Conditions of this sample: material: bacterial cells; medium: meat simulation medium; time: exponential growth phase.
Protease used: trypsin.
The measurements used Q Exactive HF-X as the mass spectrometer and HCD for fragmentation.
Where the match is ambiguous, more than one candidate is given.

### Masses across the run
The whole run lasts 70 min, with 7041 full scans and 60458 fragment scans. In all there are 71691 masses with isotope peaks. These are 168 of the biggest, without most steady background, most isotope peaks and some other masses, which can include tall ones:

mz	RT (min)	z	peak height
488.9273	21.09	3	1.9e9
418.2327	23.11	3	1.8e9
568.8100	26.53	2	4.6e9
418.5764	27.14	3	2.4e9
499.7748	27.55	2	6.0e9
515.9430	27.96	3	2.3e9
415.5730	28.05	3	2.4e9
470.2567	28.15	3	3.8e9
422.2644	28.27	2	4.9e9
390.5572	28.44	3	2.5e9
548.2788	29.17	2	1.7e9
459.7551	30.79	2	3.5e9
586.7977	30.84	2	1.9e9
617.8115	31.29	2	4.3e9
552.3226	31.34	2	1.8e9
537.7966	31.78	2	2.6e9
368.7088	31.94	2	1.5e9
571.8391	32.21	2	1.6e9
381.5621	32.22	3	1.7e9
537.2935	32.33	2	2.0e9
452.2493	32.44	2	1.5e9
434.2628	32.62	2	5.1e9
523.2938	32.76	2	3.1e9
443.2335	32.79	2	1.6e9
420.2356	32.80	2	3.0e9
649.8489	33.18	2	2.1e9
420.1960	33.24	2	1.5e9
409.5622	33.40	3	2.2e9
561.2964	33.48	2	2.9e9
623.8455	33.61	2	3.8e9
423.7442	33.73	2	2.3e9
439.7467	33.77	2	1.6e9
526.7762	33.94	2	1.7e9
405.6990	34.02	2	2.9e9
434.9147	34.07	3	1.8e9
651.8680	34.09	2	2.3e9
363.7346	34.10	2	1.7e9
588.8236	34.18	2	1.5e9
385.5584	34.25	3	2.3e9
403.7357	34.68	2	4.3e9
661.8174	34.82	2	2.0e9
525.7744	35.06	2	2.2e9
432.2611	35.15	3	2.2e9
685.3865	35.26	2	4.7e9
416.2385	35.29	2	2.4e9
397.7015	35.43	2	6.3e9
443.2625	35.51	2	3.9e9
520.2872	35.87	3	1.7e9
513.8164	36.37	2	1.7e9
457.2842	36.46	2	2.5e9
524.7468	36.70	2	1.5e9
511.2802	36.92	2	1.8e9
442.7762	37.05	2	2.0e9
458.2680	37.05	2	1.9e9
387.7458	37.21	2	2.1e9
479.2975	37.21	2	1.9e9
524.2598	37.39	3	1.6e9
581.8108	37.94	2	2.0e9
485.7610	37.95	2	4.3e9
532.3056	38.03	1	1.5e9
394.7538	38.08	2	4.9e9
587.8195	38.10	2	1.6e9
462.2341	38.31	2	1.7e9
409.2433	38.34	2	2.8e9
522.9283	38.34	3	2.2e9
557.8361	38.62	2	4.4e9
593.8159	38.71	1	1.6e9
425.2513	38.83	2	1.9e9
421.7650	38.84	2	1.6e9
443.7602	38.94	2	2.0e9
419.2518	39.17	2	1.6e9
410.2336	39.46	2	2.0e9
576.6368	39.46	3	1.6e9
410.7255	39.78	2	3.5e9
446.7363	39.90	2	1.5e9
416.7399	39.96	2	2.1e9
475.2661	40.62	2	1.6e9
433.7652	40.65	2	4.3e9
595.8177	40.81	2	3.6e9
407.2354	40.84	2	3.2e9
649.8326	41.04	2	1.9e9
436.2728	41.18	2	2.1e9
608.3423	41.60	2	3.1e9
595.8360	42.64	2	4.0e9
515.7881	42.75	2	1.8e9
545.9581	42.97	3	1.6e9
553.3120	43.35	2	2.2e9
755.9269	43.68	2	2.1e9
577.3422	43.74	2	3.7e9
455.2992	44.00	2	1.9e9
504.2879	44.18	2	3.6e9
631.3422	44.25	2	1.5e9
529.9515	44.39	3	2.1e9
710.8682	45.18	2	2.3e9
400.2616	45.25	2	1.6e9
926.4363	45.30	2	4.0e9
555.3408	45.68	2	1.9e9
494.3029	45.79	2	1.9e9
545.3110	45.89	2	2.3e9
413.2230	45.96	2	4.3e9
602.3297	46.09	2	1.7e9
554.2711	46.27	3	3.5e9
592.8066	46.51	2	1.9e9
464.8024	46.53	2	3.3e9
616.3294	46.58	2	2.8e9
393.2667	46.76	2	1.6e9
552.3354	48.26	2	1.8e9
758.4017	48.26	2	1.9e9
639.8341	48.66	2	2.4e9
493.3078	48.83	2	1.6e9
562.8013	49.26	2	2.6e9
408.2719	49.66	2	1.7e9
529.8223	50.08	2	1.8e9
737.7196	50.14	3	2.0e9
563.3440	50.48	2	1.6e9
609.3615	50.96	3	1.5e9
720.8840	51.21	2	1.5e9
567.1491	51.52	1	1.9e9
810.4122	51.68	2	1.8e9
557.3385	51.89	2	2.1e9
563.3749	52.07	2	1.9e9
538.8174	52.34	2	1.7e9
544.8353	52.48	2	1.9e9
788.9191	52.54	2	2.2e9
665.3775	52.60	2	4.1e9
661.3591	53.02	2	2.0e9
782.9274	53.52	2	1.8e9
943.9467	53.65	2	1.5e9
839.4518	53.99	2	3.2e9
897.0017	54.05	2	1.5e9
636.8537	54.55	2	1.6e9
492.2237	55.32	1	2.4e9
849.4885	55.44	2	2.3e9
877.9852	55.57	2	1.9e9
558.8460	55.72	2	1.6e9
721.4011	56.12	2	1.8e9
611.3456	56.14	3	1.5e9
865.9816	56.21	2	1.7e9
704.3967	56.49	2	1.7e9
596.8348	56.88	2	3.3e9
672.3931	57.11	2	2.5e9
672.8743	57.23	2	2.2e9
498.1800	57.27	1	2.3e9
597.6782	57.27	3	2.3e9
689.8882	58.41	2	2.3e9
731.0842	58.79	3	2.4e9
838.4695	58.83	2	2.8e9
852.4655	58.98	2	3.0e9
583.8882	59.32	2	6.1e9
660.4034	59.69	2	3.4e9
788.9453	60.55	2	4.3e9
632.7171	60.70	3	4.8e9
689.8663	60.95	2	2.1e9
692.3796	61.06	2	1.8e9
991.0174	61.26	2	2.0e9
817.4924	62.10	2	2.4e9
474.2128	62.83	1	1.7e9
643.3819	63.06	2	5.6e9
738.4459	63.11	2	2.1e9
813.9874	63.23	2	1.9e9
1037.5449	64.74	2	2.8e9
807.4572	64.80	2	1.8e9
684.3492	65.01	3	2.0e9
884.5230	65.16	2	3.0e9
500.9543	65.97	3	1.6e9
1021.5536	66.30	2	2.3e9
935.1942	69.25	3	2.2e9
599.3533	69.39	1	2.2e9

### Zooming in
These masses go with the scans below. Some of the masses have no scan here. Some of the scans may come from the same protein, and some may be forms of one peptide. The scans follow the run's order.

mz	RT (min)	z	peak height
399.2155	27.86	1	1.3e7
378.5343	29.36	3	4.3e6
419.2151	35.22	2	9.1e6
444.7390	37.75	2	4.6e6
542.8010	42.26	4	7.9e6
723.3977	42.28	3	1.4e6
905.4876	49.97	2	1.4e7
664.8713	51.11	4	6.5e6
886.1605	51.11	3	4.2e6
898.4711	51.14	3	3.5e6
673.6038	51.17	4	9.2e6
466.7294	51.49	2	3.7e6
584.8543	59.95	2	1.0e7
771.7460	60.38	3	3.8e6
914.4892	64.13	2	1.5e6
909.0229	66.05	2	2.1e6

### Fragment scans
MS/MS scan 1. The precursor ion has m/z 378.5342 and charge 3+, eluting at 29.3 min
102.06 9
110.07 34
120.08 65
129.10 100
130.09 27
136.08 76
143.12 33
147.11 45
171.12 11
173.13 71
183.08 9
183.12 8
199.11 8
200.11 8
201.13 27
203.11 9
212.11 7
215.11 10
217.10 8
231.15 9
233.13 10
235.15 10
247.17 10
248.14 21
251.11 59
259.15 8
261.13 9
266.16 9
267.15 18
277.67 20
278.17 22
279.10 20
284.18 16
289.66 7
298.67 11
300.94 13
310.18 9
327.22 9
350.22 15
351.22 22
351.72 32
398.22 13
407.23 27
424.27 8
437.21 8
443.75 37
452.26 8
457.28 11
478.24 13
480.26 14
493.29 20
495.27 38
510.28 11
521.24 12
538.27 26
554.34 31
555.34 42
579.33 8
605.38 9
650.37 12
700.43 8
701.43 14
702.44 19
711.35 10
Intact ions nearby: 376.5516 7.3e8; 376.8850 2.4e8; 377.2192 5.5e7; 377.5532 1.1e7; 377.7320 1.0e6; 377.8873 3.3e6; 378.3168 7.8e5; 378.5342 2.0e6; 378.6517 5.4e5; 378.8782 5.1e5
Fragment annotation: 110.07 -> imm(H), 120.08 -> imm(F), 129.10 -> y1-18, 130.09 -> y1-17, 147.11 -> y1, 248.14 -> y4(2+), 259.15 -> b2-17, 261.13 -> b4-17(2+), 266.16 -> y2-18, 267.15 -> y2-17, 284.18 -> y2, 289.66 -> y5-18(2+), 298.67 -> y5(2+), 398.22 -> y3, 478.24 -> y4-17, 495.27 -> y4, 510.28 -> a4, 521.24 -> b4-17, 538.27 -> b4, 711.35 -> y6
Suggested sequence: KFFDTPNHK (prob. 99%)
Protein: Putative DNA polymerase III subunit epsilon (BTBSAS_20074, A0A2X0QHY3)

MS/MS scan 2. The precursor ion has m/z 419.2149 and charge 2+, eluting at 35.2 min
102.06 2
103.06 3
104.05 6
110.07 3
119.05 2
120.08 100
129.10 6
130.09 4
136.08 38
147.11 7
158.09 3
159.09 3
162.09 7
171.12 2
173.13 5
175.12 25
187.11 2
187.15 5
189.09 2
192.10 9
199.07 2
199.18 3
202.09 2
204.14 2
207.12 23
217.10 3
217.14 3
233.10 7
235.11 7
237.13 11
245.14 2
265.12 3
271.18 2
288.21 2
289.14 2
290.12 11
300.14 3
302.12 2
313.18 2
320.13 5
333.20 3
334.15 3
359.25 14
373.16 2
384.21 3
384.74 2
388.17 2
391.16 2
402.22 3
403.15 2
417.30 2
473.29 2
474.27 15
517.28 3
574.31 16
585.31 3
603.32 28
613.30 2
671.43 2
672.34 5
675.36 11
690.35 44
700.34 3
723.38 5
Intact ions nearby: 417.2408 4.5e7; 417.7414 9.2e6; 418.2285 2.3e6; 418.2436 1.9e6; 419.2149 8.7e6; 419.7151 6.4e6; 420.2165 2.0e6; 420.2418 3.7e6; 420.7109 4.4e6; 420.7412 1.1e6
Fragment annotation: 102.06 -> imm(E), 120.08 -> imm(F), 158.09 -> y1-17, 175.12 -> y1, 207.12 -> a2, 235.11 -> b2, 271.18 -> y2-17, 288.21 -> y2, 359.25 -> y3, 403.15 -> internal SEDA, 474.27 -> y4, 585.31 -> y5-18, 603.32 -> y5, 672.34 -> y6-18, 690.35 -> y6
Suggested sequence: FSEDALR (prob. 99%)
Protein: CCA-adding enzyme (cca, A0A1D2KUV8)

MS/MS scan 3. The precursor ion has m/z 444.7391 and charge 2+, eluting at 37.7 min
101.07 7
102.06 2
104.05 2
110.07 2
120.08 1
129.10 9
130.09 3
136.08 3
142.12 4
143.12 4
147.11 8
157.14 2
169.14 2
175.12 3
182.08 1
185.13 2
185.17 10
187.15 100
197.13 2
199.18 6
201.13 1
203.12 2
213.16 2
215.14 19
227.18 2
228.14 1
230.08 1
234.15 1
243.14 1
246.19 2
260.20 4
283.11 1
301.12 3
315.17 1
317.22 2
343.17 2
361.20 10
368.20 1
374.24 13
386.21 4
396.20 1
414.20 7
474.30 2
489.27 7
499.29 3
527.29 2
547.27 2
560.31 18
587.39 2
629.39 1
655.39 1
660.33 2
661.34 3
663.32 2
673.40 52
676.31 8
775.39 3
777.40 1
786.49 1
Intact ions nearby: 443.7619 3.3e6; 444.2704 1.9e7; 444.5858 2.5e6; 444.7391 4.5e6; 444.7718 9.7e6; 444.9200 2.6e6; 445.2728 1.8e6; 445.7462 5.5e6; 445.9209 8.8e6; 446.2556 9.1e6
Fragment annotation: 102.06 -> imm(E), 175.12 -> y1, 185.17 -> a2, 213.16 -> b2, 361.20 -> y2, 547.27 -> y4, 676.31 -> y5, 775.39 -> y6
Suggested sequence: IVEADWR (prob. 90%)
Protein: Putative DNA polymerase III subunit epsilon (BTBSAS_20074, A0A2X0QHY3)
Probable co-eluting peptide: TIIADGGIK (2+), giving 147.11 -> y1, 215.14 -> b2, 260.20 -> y2, 317.22 -> y3, 374.24 -> y4, 489.27 -> y5, 560.31 -> y6, 673.40 -> y7

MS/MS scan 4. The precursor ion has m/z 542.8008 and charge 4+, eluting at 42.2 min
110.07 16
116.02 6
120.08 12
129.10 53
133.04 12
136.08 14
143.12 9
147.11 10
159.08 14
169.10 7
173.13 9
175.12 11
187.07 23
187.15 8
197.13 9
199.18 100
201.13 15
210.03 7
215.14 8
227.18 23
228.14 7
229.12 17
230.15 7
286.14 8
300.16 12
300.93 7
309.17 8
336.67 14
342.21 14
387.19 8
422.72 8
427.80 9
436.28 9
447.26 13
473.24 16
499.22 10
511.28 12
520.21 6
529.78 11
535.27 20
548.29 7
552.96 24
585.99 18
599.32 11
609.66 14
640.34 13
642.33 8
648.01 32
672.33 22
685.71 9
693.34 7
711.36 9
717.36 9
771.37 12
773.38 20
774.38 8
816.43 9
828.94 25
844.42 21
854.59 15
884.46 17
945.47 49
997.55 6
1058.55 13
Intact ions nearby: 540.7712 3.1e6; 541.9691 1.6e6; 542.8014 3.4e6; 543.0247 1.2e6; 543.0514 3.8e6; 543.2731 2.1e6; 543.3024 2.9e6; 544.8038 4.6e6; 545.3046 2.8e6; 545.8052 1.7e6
Fragment annotation: 110.07 -> imm(H), 133.04 -> imm(C(cam)), 159.08 -> internal DA-28, 173.13 -> internal VT-28, 175.12 -> y1, 187.07 -> internal DA, 187.15 -> internal IT-28, 197.13 -> internal IT-18, 199.18 -> a2, 201.13 -> internal VT, 215.14 -> internal IT, 227.18 -> b2, 228.14 -> internal NI, 229.12 -> internal ID, 286.14 -> internal DAV, 300.16 -> internal IDA, 336.67 -> y5(2+), 342.21 -> b3, 387.19 -> y6(2+), 422.72 -> y7(2+), 473.24 -> y8(2+), 529.78 -> y9(2+), 535.27 -> y4, 552.96 -> y15(3+), 585.99 -> y16(3+), 609.66 -> y17(3+), 648.01 -> y18(3+), 672.33 -> y5, 685.71 -> y19(3+), 773.38 -> y6, 828.94 -> y15(2+), 844.42 -> y7, 945.47 -> y8, 997.55 -> b10, 1058.55 -> y9
Suggested sequence: IIDAVGGKENIITATHC[+57.0215]VTR (prob. 99%)
Protein: PTS trehalose transporter subunit IIBC (CNY62_07265, A0A1D2LGH0)

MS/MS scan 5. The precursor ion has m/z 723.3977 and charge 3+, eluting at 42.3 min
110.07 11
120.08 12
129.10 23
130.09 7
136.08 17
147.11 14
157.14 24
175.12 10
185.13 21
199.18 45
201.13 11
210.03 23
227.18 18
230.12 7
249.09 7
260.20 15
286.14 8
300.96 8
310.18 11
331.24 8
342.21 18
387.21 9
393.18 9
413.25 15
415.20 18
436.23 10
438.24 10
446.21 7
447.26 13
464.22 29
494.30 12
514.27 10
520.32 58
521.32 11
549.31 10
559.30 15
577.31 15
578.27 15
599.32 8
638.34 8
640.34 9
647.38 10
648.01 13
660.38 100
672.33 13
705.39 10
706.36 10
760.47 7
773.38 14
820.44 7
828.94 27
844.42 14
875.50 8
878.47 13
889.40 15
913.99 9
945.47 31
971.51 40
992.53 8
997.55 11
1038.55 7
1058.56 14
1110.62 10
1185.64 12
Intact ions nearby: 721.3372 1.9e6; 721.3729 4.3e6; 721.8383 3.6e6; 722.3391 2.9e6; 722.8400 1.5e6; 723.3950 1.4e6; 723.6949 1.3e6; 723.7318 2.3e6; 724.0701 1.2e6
The same neutral mass as scan 4, in a different charge state and at about the same time. Shared peaks include scan 4's y1, y5, y6, y7, y8, y9, y15(2+) and y18(3+).
Fragment annotation: 110.07 -> imm(H), 175.12 -> y1, 199.18 -> a2, 227.18 -> b2, 286.14 -> internal DAV, 342.21 -> b3, 413.25 -> b4, 494.30 -> b5-18, 648.01 -> y18(3+), 672.33 -> y5, 773.38 -> y6, 820.44 -> y15-17(2+), 828.94 -> y15(2+), 844.42 -> y7, 878.47 -> y16(2+), 913.99 -> y17(2+), 945.47 -> y8, 971.51 -> y18(2+), 997.55 -> b10, 1058.56 -> y9, 1110.62 -> b11
Suggested sequence: IIDAVGGKENIITATHC[+57.0215]VTR (prob. 99%)
Protein: PTS trehalose transporter subunit IIBC (CNY62_07265, A0A1D2LGH0)

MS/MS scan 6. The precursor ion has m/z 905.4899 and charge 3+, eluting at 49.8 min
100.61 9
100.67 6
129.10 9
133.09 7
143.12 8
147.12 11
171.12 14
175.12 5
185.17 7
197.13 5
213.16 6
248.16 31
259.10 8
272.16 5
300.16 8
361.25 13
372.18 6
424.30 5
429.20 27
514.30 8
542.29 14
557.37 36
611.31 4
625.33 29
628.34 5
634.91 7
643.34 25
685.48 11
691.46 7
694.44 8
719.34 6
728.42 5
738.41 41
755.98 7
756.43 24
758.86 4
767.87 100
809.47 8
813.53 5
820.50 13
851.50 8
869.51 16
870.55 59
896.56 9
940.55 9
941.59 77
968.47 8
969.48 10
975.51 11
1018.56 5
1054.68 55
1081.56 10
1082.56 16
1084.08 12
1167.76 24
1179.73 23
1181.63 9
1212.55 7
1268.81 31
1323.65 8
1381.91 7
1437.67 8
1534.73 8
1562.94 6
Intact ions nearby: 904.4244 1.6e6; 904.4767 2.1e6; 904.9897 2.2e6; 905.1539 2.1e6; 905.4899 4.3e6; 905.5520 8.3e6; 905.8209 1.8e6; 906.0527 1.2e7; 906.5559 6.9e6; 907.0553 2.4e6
Fragment annotation: 143.12 -> a2, 171.12 -> b2, 175.12 -> y1, 272.16 -> b3, 424.30 -> internal KPVV, 625.33 -> b7-18, 643.34 -> b7, 719.34 -> y12(2+), 738.41 -> b8-18, 756.43 -> b8, 758.86 -> y13-18(2+), 767.87 -> y13(2+), 1084.08 -> y19-18(2+), 1179.73 -> b12, 1212.55 -> y10, 1437.67 -> y12, 1534.73 -> y13
Suggested sequence: IGTVGTNIKPVVPPQSDTFETDELR via the M+1 peak (prob. 90%)
Protein: Putative DNA polymerase III subunit epsilon (BTBSAS_20074, A0A2X0QHY3)

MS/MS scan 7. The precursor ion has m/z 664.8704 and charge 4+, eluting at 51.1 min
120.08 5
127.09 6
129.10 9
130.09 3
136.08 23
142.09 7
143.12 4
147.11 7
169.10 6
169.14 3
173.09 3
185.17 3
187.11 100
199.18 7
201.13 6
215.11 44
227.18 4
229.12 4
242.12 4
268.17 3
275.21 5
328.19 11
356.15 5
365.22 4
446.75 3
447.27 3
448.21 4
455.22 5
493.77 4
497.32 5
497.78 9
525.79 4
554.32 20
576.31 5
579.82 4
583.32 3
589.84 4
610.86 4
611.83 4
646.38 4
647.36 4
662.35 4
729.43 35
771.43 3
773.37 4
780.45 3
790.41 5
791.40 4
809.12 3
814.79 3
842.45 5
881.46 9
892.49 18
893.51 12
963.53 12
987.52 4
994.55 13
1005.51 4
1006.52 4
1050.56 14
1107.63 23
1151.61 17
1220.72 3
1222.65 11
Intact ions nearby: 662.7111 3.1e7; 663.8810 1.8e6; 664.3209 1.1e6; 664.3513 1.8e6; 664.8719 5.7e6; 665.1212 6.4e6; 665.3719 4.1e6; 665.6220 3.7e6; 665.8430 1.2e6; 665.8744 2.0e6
Fragment annotation: 129.10 -> y1-18, 130.09 -> y1-17, 136.08 -> imm(Y), 147.11 -> y1, 173.09 -> internal AT, 187.11 -> a2, 199.18 -> internal IL-28, 201.13 -> internal DI-28, 215.11 -> b2, 227.18 -> internal IL, 229.12 -> internal DI, 275.21 -> y2, 328.19 -> b3, 356.15 -> internal PEE, 365.22 -> y6(2+), 446.75 -> y7(2+), 455.22 -> internal PEEV, 525.79 -> y9(2+), 554.32 -> b10(2+), 576.31 -> y10(2+), 583.32 -> internal PEEVK, 611.83 -> y11(2+), 729.43 -> y6, 814.79 -> y22(3+), 892.49 -> y7, 963.53 -> y8, 1050.56 -> y9, 1107.63 -> b10, 1151.61 -> y10, 1222.65 -> y11
Suggested sequence: DVILNRPIADVDIATSAYPEEVKK (prob. 90%)
Protein: CCA-adding enzyme (cca, A0A1D2KUV8)

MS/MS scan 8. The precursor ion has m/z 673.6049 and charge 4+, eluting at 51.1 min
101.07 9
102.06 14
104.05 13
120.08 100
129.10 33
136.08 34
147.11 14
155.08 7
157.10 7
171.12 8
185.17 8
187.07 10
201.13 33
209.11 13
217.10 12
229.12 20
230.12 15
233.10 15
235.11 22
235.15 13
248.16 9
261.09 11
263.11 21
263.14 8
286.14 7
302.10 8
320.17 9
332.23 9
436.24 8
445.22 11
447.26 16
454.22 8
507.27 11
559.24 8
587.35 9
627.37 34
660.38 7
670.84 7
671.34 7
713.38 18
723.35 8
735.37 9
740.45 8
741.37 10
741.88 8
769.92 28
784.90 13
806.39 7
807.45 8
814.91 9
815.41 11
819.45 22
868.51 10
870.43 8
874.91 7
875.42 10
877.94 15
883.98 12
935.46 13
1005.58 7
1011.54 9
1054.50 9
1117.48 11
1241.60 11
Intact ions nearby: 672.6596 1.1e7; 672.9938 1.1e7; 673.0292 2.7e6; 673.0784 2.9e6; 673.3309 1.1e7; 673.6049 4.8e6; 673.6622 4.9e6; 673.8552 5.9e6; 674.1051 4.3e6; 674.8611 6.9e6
Fragment annotation: 101.07 -> imm(Q), 102.06 -> imm(E), 136.08 -> imm(Y), 209.11 -> b2, 436.24 -> b4, 454.22 -> b9-18(2+), 507.27 -> b5, 627.37 -> y5, 713.38 -> y11(2+), 723.35 -> b7, 740.45 -> y6, 769.92 -> y12(2+), 806.39 -> b8-18, 819.45 -> y13(2+), 868.51 -> y7, 883.98 -> y14(2+), 1005.58 -> y8, 1054.50 -> b10
Suggested sequence: AHNIATDTTEVLEQYHQLPIQNR (prob. 99%)
Protein: CCA-adding enzyme (cca, A0A1D2KUV8)

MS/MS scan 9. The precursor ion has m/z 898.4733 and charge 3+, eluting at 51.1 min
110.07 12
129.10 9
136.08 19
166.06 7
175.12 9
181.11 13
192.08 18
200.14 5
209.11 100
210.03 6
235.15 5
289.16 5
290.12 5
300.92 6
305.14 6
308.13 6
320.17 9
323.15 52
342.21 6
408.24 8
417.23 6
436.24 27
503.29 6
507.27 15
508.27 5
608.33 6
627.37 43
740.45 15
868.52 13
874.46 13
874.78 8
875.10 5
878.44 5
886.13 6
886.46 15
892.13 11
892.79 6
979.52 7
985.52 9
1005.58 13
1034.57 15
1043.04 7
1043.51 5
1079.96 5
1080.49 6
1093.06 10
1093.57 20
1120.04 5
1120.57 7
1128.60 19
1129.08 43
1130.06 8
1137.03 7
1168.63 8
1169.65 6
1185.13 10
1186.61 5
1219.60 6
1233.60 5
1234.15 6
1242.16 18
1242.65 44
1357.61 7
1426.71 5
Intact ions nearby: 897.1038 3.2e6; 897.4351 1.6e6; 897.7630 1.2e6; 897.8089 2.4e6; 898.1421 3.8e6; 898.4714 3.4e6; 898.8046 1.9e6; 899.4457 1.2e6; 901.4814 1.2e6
Fragment annotation: 110.07 -> imm(H), 136.08 -> imm(Y), 175.12 -> y1, 181.11 -> a2, 209.11 -> b2, 305.14 -> b3-18, 323.15 -> b3, 342.21 -> internal EVL, 408.24 -> a4, 417.23 -> y3, 436.24 -> b4, 503.29 -> y8(2+), 507.27 -> b5, 627.37 -> y5, 740.45 -> y6, 868.52 -> y7, 892.13 -> prec-17(3+), 1005.58 -> y8, 1093.06 -> y18(2+), 1093.57 -> y18(2+) 13C, 1129.08 -> b20-18(2+), 1168.63 -> y9, 1185.13 -> y20(2+)
Suggested sequence: AHNIATDTTEVLEQYHQLPIQNR via the M+2 peak (prob. 90%); else AHNIATDTTEVLEQ[+0.9840]YHQLPIQNR via the M+1 peak (prob. 10%)
Protein: CCA-adding enzyme (cca, A0A1D2KUV8)

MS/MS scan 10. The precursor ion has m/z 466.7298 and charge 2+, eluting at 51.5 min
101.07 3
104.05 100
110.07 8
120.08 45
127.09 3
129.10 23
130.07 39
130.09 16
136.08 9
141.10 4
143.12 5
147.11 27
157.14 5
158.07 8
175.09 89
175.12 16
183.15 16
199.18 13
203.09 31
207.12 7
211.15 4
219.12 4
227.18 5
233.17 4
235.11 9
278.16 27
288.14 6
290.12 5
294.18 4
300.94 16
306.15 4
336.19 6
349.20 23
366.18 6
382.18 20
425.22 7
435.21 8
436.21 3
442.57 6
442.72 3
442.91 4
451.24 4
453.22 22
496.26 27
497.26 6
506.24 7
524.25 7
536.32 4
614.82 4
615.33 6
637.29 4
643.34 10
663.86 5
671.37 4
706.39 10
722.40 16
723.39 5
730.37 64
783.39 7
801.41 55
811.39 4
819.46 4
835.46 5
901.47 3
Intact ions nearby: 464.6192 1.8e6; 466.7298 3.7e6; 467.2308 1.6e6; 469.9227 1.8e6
Fragment annotation: 104.05 -> imm(M), 120.08 -> imm(F), 129.10 -> y1-18, 130.09 -> y1-17, 147.11 -> y1, 175.09 -> a2, 203.09 -> b2, 207.12 -> internal SF-28, 219.12 -> internal FA, 235.11 -> internal SF, 278.16 -> y2, 290.12 -> b3, 306.15 -> internal ASF, 349.20 -> y3, 366.18 -> internal FFA, 382.18 -> internal SFF, 453.22 -> internal ASFF, 496.26 -> y4, 637.29 -> b6-18, 643.34 -> y5, 730.37 -> y6, 801.41 -> y7
Suggested sequence: MASFFAMK (prob. 99%)
Protein: Putative DNA polymerase III subunit epsilon (BTBSAS_20074, A0A2X0QHY3)

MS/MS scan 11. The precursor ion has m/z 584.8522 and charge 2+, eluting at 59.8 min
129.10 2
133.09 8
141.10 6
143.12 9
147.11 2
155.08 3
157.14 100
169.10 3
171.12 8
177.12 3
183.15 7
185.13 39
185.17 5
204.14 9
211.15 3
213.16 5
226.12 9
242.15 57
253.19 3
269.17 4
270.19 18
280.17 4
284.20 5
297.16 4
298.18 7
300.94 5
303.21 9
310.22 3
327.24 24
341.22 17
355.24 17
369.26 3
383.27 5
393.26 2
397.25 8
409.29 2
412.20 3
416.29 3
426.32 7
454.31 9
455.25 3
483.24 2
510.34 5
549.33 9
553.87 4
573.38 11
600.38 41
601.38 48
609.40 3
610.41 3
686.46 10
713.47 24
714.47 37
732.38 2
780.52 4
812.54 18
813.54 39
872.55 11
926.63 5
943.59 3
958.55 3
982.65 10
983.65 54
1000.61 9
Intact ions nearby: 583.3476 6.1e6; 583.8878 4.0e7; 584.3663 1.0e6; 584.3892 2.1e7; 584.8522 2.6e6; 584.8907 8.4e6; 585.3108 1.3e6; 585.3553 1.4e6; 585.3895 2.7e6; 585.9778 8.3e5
Fragment annotation: 141.10 -> a2, 169.10 -> b2, 226.12 -> b3, 269.17 -> a4, 297.16 -> b4, 483.24 -> b5, 549.33 -> y10(2+), 573.38 -> y5, 686.46 -> y6, 872.55 -> y7, 943.59 -> y8, 1000.61 -> y9
Suggested sequence: APGAWIATLIR (prob. 90%)
Protein: CCA-adding enzyme (cca, A0A1D2KUV8)
Probable co-eluting peptide: AIGLVLPSLVGK (2+), giving 147.11 -> y1, 185.13 -> b2, 204.14 -> y2, 242.15 -> b3, 303.21 -> y3, 355.24 -> b4, 416.29 -> y4, 454.31 -> b5, 600.38 -> y6, 713.47 -> y7, 812.54 -> y8, 982.65 -> y10

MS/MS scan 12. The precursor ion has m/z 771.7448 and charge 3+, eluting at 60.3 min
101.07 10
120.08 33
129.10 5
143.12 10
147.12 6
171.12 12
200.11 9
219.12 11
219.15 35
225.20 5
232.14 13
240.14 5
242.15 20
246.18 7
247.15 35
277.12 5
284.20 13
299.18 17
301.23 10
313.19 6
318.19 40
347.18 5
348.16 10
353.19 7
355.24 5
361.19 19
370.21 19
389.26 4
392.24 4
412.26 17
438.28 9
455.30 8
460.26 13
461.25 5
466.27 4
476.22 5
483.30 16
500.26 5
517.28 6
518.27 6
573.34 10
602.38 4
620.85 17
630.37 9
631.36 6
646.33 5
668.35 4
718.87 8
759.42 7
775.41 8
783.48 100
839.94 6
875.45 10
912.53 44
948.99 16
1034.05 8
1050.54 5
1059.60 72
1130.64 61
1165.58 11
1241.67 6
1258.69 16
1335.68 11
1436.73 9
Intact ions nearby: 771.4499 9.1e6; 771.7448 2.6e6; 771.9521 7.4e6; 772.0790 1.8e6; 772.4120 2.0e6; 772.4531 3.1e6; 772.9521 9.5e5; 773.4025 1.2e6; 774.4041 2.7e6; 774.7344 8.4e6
Fragment annotation: 120.08 -> imm(F), 129.10 -> y1-18, 147.12 -> y1, 219.15 -> a2, 246.18 -> y2, 247.15 -> b2, 318.19 -> b3, 348.16 -> internal FAE, 668.35 -> y12(2+), 718.87 -> y13(2+), 775.41 -> y14(2+), 839.94 -> y15(2+), 875.45 -> y16(2+), 948.99 -> y17(2+), 1034.05 -> y19(2+), 1050.54 -> y9, 1130.64 -> b11-18, 1165.58 -> y10, 1335.68 -> y12, 1436.73 -> y13
Suggested sequence: VFAVFAELTGIDTDTTKEEVK (prob. 99%)
Protein: PTS trehalose transporter subunit IIBC (CNY62_07265, A0A1D2LGH0)
Probable co-eluting peptide: LGIQAFEPILVEGR (2+), giving 171.12 -> b2, 232.14 -> y2, 284.20 -> b3, 361.19 -> y3, 412.26 -> b4, 460.26 -> y4, 483.30 -> b5, 573.34 -> y5, 630.37 -> b6, 759.42 -> b7, 783.48 -> y7, 912.53 -> y8, 1059.60 -> y9, 1258.69 -> y11

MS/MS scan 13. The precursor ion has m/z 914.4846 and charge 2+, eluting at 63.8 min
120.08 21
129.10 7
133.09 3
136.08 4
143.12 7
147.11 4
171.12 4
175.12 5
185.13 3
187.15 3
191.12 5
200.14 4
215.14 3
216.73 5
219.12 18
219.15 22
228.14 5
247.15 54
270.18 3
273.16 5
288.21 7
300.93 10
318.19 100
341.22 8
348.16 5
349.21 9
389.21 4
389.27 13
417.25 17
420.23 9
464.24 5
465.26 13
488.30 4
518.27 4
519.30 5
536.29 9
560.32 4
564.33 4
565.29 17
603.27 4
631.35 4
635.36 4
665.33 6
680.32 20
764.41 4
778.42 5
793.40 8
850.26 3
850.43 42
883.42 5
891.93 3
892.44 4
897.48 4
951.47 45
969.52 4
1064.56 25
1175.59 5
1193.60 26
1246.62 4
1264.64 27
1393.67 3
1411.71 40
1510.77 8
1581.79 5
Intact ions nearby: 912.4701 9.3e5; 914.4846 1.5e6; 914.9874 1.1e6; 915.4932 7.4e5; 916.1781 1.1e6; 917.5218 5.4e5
Compared with scan 12, the neutral mass is about 485.26 Da lighter. Shared peaks include scan 12's b2, b3 and y1. Shifted by that mass: scan 12's y9 to 565.29 (y5 here), y10 to 680.32 (y6 here), y12 to 850.43 (y8 here), y13 to 951.47 (y9 here).
Fragment annotation: 120.08 -> imm(F), 129.10 -> y1-18, 143.12 -> internal AV-28, 147.11 -> y1, 171.12 -> internal AV, 187.15 -> internal LT-28, 191.12 -> internal FA-28, 215.14 -> internal LT, 219.12 -> internal FA, 219.15 -> a2, 247.15 -> b2, 318.19 -> b3, 348.16 -> internal FAE, 349.21 -> y3, 417.25 -> b4, 464.24 -> y4, 465.26 -> internal FAVF, 564.33 -> b5, 565.29 -> y5, 635.36 -> b6, 680.32 -> y6, 764.41 -> b7, 793.40 -> y7, 850.43 -> y8, 951.47 -> y9, 1064.56 -> y10, 1175.59 -> y11-18, 1193.60 -> y11, 1264.64 -> y12, 1411.71 -> y13, 1510.77 -> y14
Suggested sequence: VFAVFAELTGIDTDTTK (prob. 99%)
Protein: PTS trehalose transporter subunit IIBC (CNY62_07265, A0A1D2LGH0)

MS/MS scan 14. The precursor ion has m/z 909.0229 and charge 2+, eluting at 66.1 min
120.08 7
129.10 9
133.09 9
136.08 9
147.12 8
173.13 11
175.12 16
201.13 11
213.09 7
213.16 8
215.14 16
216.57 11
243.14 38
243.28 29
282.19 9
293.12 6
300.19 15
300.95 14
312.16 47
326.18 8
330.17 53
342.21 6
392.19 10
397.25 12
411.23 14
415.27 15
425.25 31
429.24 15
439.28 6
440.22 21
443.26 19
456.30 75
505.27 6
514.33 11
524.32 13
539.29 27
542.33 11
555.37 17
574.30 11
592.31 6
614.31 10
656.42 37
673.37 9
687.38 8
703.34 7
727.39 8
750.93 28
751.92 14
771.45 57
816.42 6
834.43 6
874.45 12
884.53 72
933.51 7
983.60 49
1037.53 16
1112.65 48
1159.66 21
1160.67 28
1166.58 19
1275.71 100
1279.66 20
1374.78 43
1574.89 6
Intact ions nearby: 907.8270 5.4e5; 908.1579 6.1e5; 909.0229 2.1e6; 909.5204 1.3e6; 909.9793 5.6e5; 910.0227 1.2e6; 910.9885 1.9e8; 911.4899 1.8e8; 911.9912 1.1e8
Fragment annotation: 136.08 -> imm(Y), 173.13 -> internal SI-28, 175.12 -> y1, 201.13 -> internal SI, 213.16 -> internal IV, 215.14 -> a2, 243.14 -> b2, 282.19 -> internal PLA, 293.12 -> internal YE, 300.19 -> internal SIV, 312.16 -> b3-18, 330.17 -> b3, 342.21 -> internal EVI, 392.19 -> internal VYE, 425.25 -> b4-18, 429.24 -> internal ESIV, 439.28 -> y4-17, 443.26 -> b4, 456.30 -> y4, 505.27 -> internal IVYE, 514.33 -> a5, 524.32 -> b5-18, 542.33 -> b5, 555.37 -> y5, 656.42 -> y6, 687.38 -> b6-18, 771.45 -> y7, 816.42 -> b7-18, 834.43 -> b7, 884.53 -> y8, 933.51 -> b8, 983.60 -> y9, 1112.65 -> y10, 1275.71 -> y11, 1374.78 -> y12, 1574.89 -> y14
Suggested sequence: LESIVYEVIDTVPLAR (prob. 99%)
Protein: Putative DNA polymerase III subunit epsilon (BTBSAS_20074, A0A2X0QHY3)

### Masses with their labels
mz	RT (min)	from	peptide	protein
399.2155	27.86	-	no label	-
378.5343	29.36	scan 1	KFFDTPNHK	Putative DNA polymerase III subunit epsilon (A0A2X0QHY3)
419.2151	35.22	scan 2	FSEDALR	cca
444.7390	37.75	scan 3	IVEADWR	Putative DNA polymerase III subunit epsilon (A0A2X0QHY3)
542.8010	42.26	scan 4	IIDAVGGKENIITATHC[+57.0215]VTR	PTS trehalose transporter subunit IIBC (A0A1D2LGH0)
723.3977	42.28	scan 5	IIDAVGGKENIITATHC[+57.0215]VTR	PTS trehalose transporter subunit IIBC (A0A1D2LGH0)
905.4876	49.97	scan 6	IGTVGTNIKPVVPPQSDTFETDELR via the M+1 peak	Putative DNA polymerase III subunit epsilon (A0A2X0QHY3)
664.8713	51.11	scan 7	DVILNRPIADVDIATSAYPEEVKK	cca
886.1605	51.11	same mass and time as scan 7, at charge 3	DVILNRPIADVDIATSAYPEEVKK	cca
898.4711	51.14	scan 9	AHNIATDTTEVLEQYHQLPIQNR via the M+2 peak	cca
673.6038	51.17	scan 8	AHNIATDTTEVLEQYHQLPIQNR	cca
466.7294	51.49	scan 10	MASFFAMK	Putative DNA polymerase III subunit epsilon (A0A2X0QHY3)
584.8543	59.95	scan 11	APGAWIATLIR	cca
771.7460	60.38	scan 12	VFAVFAELTGIDTDTTKEEVK	PTS trehalose transporter subunit IIBC (A0A1D2LGH0)
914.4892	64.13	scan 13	VFAVFAELTGIDTDTTK	PTS trehalose transporter subunit IIBC (A0A1D2LGH0)
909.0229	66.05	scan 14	LESIVYEVIDTVPLAR	Putative DNA polymerase III subunit epsilon (A0A2X0QHY3)

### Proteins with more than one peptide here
- Scans 1, 3, 6, 10 and 14: 5 peptides of Putative DNA polymerase III subunit epsilon (BTBSAS_20074, A0A2X0QHY3). These scans cover residues 136-160, 201-225, 239-246 and 338-344 of its 359 residues.
- Scans 2, 7, 8, 9 and 11: 4 peptides of CCA-adding enzyme (cca, A0A1D2KUV8). These scans cover residues 32-55, 152-158, 317-339 and 356-366 of its 392 residues.
- Scans 4, 5, 12 and 13: 3 peptides of PTS trehalose transporter subunit IIBC (CNY62_07265, A0A1D2LGH0). These scans cover residues 11-30 and 74-94 of its 471 residues.